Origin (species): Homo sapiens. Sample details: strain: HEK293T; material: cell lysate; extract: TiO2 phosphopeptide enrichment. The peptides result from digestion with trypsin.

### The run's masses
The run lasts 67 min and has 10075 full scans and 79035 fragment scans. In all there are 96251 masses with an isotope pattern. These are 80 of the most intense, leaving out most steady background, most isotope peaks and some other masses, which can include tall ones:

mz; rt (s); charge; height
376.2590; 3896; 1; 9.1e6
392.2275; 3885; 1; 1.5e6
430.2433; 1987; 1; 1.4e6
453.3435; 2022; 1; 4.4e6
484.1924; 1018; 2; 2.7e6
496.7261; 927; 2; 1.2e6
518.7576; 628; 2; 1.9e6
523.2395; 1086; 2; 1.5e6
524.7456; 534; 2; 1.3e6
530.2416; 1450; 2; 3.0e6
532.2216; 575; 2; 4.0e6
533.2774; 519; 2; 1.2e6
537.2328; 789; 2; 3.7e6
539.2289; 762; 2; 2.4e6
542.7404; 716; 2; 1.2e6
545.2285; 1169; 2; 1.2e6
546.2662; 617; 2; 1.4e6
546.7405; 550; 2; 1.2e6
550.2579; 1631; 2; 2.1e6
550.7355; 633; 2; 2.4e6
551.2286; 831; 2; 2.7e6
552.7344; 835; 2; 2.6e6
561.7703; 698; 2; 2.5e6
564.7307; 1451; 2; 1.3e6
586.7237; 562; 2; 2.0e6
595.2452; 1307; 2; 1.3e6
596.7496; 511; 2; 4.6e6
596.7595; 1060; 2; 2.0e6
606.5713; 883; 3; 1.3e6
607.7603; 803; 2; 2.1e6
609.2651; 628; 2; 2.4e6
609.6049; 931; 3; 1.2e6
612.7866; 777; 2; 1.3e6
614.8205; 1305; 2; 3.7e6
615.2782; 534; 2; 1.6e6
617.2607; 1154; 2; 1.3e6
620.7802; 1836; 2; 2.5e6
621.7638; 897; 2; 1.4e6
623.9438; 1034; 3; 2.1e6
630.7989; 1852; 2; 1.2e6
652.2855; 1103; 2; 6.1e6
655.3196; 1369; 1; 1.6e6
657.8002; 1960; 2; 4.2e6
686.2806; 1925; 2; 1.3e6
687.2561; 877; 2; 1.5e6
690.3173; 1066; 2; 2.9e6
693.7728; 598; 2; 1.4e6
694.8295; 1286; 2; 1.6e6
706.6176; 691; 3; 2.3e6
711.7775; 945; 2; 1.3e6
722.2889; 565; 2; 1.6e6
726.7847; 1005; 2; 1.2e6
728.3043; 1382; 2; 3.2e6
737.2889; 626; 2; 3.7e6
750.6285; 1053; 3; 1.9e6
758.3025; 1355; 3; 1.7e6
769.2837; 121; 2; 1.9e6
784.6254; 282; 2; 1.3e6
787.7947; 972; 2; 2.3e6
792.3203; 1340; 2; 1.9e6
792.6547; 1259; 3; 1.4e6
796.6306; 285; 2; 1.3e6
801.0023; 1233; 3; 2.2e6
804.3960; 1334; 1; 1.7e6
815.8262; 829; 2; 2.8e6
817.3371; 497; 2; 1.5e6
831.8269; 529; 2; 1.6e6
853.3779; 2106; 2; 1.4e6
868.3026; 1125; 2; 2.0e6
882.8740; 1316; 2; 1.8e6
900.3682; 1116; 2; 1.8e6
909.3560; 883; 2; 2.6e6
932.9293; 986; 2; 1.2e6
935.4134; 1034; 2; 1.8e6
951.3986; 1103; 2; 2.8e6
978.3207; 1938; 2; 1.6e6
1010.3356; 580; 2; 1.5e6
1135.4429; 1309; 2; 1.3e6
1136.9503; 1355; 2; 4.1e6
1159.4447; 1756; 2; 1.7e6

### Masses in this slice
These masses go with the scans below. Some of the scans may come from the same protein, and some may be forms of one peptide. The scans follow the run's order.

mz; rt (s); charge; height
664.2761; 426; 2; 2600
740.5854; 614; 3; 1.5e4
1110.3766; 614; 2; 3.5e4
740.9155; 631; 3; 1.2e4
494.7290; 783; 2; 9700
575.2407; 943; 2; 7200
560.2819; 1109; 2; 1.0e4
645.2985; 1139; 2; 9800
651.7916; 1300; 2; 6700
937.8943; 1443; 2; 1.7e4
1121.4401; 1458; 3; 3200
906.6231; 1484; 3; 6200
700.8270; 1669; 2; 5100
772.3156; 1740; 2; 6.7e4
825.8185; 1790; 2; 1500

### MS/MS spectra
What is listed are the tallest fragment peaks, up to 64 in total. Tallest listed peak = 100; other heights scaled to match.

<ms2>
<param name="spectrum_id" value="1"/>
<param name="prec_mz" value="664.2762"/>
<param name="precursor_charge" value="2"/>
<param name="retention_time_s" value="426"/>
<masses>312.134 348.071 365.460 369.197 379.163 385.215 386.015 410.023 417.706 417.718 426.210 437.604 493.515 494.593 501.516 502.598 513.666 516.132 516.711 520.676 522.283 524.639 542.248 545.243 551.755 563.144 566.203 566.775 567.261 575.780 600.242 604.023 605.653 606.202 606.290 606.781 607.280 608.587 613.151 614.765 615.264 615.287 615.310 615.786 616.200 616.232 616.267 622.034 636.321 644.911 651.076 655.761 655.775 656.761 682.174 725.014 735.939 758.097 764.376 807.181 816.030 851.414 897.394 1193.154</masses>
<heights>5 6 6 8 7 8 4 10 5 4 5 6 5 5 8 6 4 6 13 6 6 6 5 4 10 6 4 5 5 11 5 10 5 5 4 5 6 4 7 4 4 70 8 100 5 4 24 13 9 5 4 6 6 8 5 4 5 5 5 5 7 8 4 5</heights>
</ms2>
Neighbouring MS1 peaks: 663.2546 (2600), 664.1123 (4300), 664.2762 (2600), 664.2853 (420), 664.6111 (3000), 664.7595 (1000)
Interpretation: RVEHNQSYS[Phospho]Q
Chance of being right: 45%
Competing matches: RVEHNQSY[Phospho]SQ, 5%; anything else, 50%
Ion assignments (best match):
* 385.215 = b3
* 522.283 = b4
* 636.321 = b5
* 764.376 = b6
* 851.414 = b7
* 426.210 = b7²⁺
* 379.163 = y3-H3PO4
* 542.248 = b9-H3PO4²⁺
* 615.287 = precursor-H3PO4²⁺
* 655.761 = precursor-NH3²⁺
* 615.786 = precursor-H3PO4²⁺+i

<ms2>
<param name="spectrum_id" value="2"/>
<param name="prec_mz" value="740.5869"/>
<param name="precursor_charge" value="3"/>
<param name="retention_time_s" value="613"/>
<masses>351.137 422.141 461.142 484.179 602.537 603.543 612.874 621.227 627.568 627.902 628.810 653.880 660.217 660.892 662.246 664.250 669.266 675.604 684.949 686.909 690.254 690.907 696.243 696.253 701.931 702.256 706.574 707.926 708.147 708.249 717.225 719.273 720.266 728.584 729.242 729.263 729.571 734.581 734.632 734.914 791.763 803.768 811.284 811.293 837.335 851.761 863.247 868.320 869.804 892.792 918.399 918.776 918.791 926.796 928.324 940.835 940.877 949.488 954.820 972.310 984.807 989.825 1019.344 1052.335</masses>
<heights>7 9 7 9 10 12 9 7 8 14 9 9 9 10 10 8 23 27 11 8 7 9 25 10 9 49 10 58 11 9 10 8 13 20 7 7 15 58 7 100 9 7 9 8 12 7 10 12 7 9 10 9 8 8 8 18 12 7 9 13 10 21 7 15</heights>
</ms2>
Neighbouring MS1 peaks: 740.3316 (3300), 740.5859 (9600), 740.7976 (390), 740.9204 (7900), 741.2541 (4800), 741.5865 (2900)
Interpretation: QNGSNDSDRY[Phospho]SDNEEDS[Phospho]K
Chance of being right: 20%
Competing matches: QNGSNDSDRY[Phospho]S[Phospho]DNEEDSK, 15%; QNGSNDS[Phospho]DRY[Phospho]SDNEEDSK, 10%; QNGSNDS[Phospho]DRYS[Phospho]DNEEDSK, 5%; anything else, 50%
Ion assignments (best match):
* 811.284 = y13-H3PO4²⁺
* 851.761 = y13-NH3²⁺
* 868.320 = y14-H3PO4²⁺
* 484.179 = b5-NH3
* 707.926 = precursor-H3PO4³⁺
* 734.581 = precursor-H2O³⁺
* 734.914 = precursor-NH3³⁺

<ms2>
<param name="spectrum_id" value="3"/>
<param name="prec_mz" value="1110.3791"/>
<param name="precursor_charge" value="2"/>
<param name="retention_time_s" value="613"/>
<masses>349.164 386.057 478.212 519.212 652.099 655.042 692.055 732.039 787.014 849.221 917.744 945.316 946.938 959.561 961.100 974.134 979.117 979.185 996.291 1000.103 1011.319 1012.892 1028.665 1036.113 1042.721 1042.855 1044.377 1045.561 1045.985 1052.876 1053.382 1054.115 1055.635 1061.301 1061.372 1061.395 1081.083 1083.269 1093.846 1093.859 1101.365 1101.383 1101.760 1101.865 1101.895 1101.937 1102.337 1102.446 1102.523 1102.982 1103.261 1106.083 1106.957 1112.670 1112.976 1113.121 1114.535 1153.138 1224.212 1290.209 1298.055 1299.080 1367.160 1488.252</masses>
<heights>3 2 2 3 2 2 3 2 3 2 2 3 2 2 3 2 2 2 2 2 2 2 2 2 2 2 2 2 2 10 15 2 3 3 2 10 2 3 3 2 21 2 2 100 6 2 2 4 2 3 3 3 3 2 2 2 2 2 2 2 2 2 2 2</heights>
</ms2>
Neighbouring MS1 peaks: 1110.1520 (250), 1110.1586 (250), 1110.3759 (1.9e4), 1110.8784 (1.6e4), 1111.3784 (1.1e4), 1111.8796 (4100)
Interpretation: QNGSNDSDRY[Phospho]S[Phospho]DNEEDSK
Chance of being right: 15%
Competing matches: QNGS[Phospho]NDSDRYS[Phospho]DNEEDSK, 10%; QNGS[Phospho]NDSDRY[Phospho]SDNEEDSK, 5%; QNGSNDS[Phospho]DRY[Phospho]SDNEEDSK, 5%; anything else, 65%
Ion assignments (best match):
* 478.212 = y4
* 1061.395 = precursor-H3PO4²⁺
* 1101.365 = precursor-H2O²⁺
* 1101.865 = precursor-NH3²⁺

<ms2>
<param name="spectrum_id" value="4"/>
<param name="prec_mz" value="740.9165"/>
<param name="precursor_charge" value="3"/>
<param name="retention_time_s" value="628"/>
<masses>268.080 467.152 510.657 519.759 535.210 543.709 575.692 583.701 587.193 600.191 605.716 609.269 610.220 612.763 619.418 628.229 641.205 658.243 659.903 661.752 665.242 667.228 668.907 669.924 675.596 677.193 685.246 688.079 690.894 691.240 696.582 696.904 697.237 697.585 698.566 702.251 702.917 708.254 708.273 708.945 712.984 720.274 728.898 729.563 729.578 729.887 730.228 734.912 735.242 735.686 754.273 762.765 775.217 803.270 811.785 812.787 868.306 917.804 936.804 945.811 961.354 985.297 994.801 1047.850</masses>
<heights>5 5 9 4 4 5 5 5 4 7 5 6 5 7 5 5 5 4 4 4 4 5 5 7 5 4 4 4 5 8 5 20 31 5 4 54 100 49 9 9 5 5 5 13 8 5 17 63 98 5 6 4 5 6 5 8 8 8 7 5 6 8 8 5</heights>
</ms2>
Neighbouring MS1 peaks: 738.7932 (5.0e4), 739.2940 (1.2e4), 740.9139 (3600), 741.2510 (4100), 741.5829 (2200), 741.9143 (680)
Interpretation: QN[Deamidated]GSNDS[Phospho]DRYSDNEEDS[Phospho]K
Chance of being right: 40%
Competing matches: anything else, 60%
Ion assignments:
* 583.701 = y9²⁺
* 661.752 = y10²⁺
* 985.297 = y8-H2O
* 612.763 = y10-H3PO4²⁺
* 868.306 = y14-H3PO4²⁺
* 600.191 = b6-NH3
* 945.811 = b16-NH3²⁺
* 708.254 = precursor-H3PO4³⁺
* 734.912 = precursor-H2O³⁺
* 735.242 = precursor-NH3³⁺

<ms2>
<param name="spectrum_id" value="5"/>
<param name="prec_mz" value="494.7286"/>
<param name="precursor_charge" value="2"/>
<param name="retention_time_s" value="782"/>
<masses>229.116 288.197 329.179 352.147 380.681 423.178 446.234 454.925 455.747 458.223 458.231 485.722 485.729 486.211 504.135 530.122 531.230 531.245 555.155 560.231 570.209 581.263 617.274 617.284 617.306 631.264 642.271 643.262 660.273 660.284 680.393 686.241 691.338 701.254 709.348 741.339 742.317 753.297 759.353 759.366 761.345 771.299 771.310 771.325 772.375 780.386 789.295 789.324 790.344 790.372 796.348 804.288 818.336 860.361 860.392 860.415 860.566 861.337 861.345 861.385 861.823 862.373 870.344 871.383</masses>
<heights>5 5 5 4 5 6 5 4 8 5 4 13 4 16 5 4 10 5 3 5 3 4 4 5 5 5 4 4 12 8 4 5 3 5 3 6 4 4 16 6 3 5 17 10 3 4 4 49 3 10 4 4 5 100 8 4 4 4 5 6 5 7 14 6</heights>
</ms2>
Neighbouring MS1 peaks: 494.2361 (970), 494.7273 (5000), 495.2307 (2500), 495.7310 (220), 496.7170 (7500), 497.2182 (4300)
Interpretation: KAEEY[Phospho]LR
Chance of being right: 99%
Competing matches: -
Ion assignments:
* 531.230 = y3
* 660.273 = y4
* 789.324 = y5
* 860.361 = y6
* 329.179 = b3
* 458.223 = b4
* 701.254 = b5
* 642.271 = y4-H2O
* 771.310 = y5-H2O
* 485.722 = precursor-H2O²⁺
* 486.211 = precursor-NH3²⁺

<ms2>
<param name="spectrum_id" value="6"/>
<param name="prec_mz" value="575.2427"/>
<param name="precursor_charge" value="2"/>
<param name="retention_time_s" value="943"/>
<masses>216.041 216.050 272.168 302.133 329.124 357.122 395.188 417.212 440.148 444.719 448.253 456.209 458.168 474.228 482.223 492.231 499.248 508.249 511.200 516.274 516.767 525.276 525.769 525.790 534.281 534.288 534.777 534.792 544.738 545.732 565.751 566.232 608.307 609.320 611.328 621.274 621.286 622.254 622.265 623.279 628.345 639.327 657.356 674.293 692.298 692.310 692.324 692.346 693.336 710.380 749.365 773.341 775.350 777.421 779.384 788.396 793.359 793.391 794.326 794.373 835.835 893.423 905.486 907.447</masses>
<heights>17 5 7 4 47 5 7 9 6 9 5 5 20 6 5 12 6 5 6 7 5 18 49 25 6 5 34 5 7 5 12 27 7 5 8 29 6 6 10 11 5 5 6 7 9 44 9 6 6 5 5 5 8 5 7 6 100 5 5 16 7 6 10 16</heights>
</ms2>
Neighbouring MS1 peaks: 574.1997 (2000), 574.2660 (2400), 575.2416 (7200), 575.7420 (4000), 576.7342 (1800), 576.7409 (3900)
Interpretation: Y[Phospho]LTAEETDK
Chance of being right: 99%
Competing matches: -
Ion assignments:
* 492.231 = y4
* 621.274 = y5
* 692.310 = y6
* 793.359 = y7
* 357.122 = b2
* 458.168 = b3
* 302.133 = y5-H2O²⁺
* 775.350 = y7-H2O
* 444.719 = y8-H2O²⁺
* 511.200 = b4-H2O
* 216.041 = a1
* 329.124 = a2
* 566.232 = precursor-H2O²⁺

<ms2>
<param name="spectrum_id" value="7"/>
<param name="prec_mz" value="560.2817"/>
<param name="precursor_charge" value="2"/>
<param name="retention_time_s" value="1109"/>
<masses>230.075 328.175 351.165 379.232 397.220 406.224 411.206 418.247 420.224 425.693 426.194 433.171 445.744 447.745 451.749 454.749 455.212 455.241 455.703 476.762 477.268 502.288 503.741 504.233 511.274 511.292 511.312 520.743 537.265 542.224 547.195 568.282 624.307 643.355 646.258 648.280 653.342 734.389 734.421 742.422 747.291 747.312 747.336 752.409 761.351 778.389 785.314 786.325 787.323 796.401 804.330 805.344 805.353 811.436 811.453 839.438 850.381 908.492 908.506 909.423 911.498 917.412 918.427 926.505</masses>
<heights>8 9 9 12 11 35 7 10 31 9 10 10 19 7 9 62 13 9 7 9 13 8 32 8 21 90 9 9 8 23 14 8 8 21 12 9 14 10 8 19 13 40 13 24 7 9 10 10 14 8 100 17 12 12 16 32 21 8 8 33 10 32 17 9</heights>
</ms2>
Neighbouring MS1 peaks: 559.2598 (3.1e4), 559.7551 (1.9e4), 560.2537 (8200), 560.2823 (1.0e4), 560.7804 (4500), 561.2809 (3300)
Interpretation: LPS[Phospho]VENRPK
Chance of being right: 99%
Competing matches: -
Ion assignments:
* 643.355 = y5
* 742.422 = y6
* 909.423 = y7
* 455.212 = y7²⁺
* 503.741 = y8²⁺
* 811.436 = y7-H3PO4
* 406.224 = y7-H3PO4²⁺
* 908.492 = y8-H3PO4
* 454.749 = y8-H3PO4²⁺
* 379.232 = b4-H3PO4
* 511.292 = precursor-H3PO4²⁺

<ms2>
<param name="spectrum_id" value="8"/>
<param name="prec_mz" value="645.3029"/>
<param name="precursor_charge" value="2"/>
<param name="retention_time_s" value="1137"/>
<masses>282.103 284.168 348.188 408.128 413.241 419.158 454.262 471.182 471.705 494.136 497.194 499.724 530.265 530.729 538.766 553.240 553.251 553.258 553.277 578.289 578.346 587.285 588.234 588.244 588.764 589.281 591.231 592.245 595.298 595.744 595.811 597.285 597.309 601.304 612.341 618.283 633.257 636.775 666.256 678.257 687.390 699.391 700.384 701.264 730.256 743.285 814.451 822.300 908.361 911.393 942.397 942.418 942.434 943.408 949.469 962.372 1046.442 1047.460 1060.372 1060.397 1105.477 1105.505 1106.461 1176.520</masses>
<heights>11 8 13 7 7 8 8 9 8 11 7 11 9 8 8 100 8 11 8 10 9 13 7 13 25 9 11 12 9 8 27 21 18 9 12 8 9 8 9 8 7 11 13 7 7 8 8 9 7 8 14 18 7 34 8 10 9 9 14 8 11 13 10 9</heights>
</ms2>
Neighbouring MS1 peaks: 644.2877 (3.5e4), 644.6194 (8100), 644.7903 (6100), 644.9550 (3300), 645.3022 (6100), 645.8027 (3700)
Interpretation: LAYY[Phospho]STVQHK
Chance of being right: 99%
Competing matches: -
Ion assignments:
* 284.168 = y2
* 612.341 = y5
* 699.391 = y6
* 942.418 = y7
* 471.705 = y7²⁺
* 1105.477 = y8
* 553.240 = y8²⁺
* 1176.520 = y9
* 588.764 = y9²⁺
* 348.188 = b3
* 591.231 = b4
* 678.257 = b5
* 636.775 = precursor-NH3²⁺
* 494.136 = YY[Phospho]S internal

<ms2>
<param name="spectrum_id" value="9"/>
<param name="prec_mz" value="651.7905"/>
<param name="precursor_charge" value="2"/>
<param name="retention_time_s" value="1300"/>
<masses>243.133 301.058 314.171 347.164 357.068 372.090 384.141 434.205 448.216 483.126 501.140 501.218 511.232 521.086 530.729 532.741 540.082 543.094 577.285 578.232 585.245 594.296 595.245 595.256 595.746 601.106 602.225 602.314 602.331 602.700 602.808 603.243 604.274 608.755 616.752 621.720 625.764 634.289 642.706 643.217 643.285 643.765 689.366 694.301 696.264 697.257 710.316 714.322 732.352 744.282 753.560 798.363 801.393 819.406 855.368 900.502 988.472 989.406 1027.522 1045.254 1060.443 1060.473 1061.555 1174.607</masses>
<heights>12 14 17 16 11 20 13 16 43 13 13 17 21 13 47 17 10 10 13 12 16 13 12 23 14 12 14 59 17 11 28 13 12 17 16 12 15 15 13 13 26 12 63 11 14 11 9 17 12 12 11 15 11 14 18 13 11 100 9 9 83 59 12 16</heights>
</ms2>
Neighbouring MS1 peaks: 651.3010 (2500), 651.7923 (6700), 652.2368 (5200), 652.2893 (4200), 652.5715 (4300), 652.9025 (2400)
Interpretation: IEAGY[Phospho]IQTGDR
Chance of being right: 99%
Competing matches: -
Ion assignments:
* 347.164 = y3
* 448.216 = y4
* 689.366 = y6
* 989.406 = y8
* 1060.443 = y9
* 530.729 = y9²⁺
* 595.245 = y10²⁺
* 243.133 = b2
* 314.171 = b3
* 855.368 = b7
* 602.808 = precursor-H3PO4²⁺
* 643.285 = precursor-NH3²⁺
* 501.140 = EAGY[Phospho] internal
* 595.746 = y10²⁺+i

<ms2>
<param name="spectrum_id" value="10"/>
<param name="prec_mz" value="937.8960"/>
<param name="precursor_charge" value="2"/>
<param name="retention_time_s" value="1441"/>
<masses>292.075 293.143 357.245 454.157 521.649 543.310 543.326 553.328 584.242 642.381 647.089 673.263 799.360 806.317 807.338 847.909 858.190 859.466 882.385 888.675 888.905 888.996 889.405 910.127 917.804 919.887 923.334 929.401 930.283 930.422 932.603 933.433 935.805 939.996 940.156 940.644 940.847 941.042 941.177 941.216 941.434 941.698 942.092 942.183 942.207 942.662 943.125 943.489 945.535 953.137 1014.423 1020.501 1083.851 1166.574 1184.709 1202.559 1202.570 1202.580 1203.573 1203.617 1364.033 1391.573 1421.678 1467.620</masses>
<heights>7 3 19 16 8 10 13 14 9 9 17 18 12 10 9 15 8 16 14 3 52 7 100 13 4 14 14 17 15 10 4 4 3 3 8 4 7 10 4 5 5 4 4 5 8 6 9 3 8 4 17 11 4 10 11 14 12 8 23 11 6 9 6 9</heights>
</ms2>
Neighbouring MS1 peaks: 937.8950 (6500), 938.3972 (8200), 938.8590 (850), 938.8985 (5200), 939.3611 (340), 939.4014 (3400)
Interpretation: RAT[Phospho]PS[Phospho]PC[Carbamidomethyl]SSEVGEPIK
Chance of being right: 85%
Competing matches: anything else, 15%
Ion assignments:
* 357.245 = y3
* 543.310 = y5
* 642.381 = y6
* 1202.570 = y11
* 930.283 = b7
* 888.905 = precursor-H3PO4²⁺
* 889.405 = precursor-H3PO4²⁺+i

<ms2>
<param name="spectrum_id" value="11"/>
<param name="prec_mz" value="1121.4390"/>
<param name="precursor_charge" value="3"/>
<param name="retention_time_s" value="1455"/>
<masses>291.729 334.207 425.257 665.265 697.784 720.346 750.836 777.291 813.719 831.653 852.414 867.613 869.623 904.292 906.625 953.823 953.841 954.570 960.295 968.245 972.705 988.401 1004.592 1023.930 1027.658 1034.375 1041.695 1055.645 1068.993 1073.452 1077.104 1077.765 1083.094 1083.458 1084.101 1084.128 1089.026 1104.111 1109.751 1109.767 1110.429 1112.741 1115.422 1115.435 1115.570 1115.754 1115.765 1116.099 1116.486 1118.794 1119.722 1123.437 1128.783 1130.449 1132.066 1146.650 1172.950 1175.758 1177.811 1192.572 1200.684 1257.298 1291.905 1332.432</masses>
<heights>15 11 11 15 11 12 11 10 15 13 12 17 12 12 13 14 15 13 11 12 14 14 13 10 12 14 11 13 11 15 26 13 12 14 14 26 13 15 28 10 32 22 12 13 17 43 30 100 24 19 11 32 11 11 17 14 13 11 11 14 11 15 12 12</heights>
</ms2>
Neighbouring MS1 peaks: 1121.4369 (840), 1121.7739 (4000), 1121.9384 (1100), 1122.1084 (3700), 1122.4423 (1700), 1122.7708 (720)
Interpretation: no reliable match

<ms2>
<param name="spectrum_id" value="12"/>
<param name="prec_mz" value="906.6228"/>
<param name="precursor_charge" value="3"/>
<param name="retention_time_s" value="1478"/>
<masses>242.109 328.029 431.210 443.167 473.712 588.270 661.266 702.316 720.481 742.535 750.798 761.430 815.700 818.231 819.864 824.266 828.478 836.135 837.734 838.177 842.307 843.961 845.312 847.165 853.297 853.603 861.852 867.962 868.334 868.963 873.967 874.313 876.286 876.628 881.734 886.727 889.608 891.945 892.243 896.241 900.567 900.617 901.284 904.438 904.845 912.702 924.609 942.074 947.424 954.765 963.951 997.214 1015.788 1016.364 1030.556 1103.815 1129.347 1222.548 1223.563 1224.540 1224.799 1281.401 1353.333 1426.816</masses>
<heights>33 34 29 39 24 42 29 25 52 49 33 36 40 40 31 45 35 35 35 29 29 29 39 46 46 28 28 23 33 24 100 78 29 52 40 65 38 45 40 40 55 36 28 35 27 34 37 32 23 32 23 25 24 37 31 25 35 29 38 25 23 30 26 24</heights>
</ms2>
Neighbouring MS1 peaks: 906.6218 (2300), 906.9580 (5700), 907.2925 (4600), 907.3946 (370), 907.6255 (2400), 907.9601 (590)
Interpretation: unidentified

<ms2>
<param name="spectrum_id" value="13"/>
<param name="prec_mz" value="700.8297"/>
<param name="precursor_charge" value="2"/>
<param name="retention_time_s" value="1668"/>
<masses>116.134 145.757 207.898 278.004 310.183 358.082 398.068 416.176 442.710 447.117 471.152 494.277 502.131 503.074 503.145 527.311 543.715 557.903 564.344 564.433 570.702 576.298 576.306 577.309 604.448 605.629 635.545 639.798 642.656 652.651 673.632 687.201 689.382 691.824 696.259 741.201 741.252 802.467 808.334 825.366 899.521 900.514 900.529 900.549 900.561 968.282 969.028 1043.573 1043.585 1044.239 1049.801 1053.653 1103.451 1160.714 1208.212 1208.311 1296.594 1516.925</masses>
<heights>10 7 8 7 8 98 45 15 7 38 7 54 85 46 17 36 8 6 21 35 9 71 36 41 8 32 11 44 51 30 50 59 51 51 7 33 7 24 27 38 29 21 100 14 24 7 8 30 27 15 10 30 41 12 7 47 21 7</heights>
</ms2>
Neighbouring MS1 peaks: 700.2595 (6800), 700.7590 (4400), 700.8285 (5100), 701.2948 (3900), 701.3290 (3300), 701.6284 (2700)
Interpretation: NY[Phospho]GSPLISGSTPK
Chance of being right: 90%
Competing matches: -
Ion assignments:
* 576.298 = y6
* 689.382 = y7
* 802.467 = y8
* 899.521 = y9
* 1043.573 = y11
* 358.082 = b2
* 502.131 = b4
* 808.334 = b7-NH3
* 691.824 = precursor-H2O²⁺

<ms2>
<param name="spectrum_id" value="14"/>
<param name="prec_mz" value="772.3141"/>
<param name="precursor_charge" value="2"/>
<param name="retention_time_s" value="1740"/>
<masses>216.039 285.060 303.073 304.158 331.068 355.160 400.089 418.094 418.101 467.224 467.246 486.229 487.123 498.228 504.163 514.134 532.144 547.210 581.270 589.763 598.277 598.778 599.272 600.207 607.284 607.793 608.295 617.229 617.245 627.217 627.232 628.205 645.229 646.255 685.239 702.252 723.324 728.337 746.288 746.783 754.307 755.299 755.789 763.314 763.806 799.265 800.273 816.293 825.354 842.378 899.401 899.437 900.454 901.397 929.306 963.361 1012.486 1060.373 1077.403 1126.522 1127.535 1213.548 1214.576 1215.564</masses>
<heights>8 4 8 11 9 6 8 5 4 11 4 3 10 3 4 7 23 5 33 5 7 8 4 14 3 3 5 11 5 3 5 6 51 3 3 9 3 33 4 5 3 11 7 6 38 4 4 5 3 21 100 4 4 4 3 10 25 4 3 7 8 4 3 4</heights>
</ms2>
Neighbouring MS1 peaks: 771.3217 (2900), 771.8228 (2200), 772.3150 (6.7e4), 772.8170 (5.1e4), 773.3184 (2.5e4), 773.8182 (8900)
Interpretation: Y[Phospho]SSNLGNFNYER
Chance of being right: 99%
Competing matches: -
Ion assignments:
* 304.158 = y2
* 467.224 = y3
* 581.270 = y4
* 728.337 = y5
* 842.378 = y6
* 899.401 = y7
* 1012.486 = y8
* 1126.522 = y9
* 607.284 = y10²⁺
* 331.068 = b2
* 418.101 = b3
* 532.144 = b4
* 645.229 = b5
* 702.252 = b6
* 816.293 = b7
* 963.361 = b8
* 1077.403 = b9
* 825.354 = y6-NH3
* 498.228 = y8-NH3²⁺
* 598.277 = y10-H2O²⁺
* 400.089 = b3-H2O
* 514.134 = b4-H2O
* 627.217 = b5-H2O
* 628.205 = b5-NH3
* 799.265 = b7-NH3
* 1060.373 = b9-NH3
* 216.039 = a1
* 303.073 = a2
* 617.229 = a5
* 723.324 = precursor-H3PO4²⁺
* 763.314 = precursor-H2O²⁺
* 763.806 = precursor-NH3²⁺
* 598.778 = y10-H2O²⁺+i
* 1127.535 = y9+i

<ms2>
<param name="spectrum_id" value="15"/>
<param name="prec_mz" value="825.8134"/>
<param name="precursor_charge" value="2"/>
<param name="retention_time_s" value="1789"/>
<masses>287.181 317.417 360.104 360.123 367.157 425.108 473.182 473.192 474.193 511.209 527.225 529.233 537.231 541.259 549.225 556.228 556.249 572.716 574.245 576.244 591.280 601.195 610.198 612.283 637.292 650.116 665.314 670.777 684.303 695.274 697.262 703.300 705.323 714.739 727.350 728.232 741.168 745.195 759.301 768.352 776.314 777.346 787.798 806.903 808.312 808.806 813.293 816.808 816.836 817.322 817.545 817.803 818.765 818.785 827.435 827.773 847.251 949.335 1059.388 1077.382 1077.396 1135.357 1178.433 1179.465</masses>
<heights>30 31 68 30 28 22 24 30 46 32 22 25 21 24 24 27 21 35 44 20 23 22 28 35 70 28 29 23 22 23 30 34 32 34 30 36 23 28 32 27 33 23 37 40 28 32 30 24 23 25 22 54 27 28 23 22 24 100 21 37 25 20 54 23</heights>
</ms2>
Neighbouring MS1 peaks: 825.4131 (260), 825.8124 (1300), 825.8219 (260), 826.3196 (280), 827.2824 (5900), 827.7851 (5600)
Interpretation: DEDLTQDY[Phospho]EEWK
Chance of being right: 99%
Competing matches: -
Ion assignments:
* 591.280 = y4
* 949.335 = y6
* 1077.396 = y7
* 1178.433 = y8
* 360.104 = b3
* 473.192 = b4
* 817.322 = b7
* 1059.388 = y7-H2O
* 695.274 = y10-NH3²⁺
* 759.301 = y11-H2O²⁺
* 556.228 = b5-H2O
* 816.808 = precursor-H2O²⁺

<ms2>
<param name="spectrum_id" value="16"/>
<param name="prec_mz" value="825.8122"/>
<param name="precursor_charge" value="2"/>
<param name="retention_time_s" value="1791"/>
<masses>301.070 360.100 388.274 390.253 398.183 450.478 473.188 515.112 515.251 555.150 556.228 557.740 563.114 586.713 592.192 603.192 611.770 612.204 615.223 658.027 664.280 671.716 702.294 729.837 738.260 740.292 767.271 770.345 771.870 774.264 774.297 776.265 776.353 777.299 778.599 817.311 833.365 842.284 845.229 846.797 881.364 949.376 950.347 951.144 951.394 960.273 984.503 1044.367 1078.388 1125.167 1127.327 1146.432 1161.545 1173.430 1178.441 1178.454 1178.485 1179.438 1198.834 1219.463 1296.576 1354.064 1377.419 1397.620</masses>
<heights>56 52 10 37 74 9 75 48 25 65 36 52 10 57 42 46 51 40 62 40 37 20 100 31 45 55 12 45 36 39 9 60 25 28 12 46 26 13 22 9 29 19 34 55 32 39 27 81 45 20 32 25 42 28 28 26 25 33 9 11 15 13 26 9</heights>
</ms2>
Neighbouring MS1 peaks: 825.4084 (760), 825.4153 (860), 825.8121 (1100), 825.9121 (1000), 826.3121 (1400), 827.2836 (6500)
Same precursor as scan 15 and at about the same time. Recurring here: that scan's b3, b4 and y8.
Interpretation: DEDLTQDY[Phospho]EEWK
Chance of being right: 90%
Competing matches: -
Ion assignments:
* 1178.441 = y8
* 360.100 = b3
* 473.188 = b4
* 702.294 = b6
* 556.228 = b5-H2O
* 1179.438 = y8+i

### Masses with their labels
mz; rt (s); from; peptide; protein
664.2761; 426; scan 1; RVEHNQSYS[Phospho]Q (only a guess); TMPO, if the peptide is right
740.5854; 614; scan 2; QNGSNDSDRY[Phospho]SDNEEDS[Phospho]K (only a guess); TMPO, if the peptide is right
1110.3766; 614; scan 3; QNGSNDSDRY[Phospho]S[Phospho]DNEEDSK (only a guess); TMPO, if the peptide is right
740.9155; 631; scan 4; QN[Deamidated]GSNDS[Phospho]DRYSDNEEDS[Phospho]K (only a guess); TMPO, if the peptide is right
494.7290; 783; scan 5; KAEEY[Phospho]LR; ORC6
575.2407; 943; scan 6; Y[Phospho]LTAEETDK; NCOA5
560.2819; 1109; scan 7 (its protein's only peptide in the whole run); LPS[Phospho]VENRPK; TNRC18 (rests on one peptide)
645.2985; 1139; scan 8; LAYY[Phospho]STVQHK; PANK4
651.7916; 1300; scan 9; IEAGY[Phospho]IQTGDR; HBS1L
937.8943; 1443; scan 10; RAT[Phospho]PS[Phospho]PC[Carbamidomethyl]SSEVGEPIK; TSHZ3
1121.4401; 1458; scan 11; no label; -
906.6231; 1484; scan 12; no label; -
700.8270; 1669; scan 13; NY[Phospho]GSPLISGSTPK; MED1
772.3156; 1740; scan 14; Y[Phospho]SSNLGNFNYER; a variant or close relative of API5
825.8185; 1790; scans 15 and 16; DEDLTQDY[Phospho]EEWK; ORC6

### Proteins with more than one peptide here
- Scans 5, 15 and 16: 2 peptides of Origin recognition complex subunit 6 (ORC6, Q9Y5N6). These scans cover residues 23-29 and 225-236 of its 252 residues.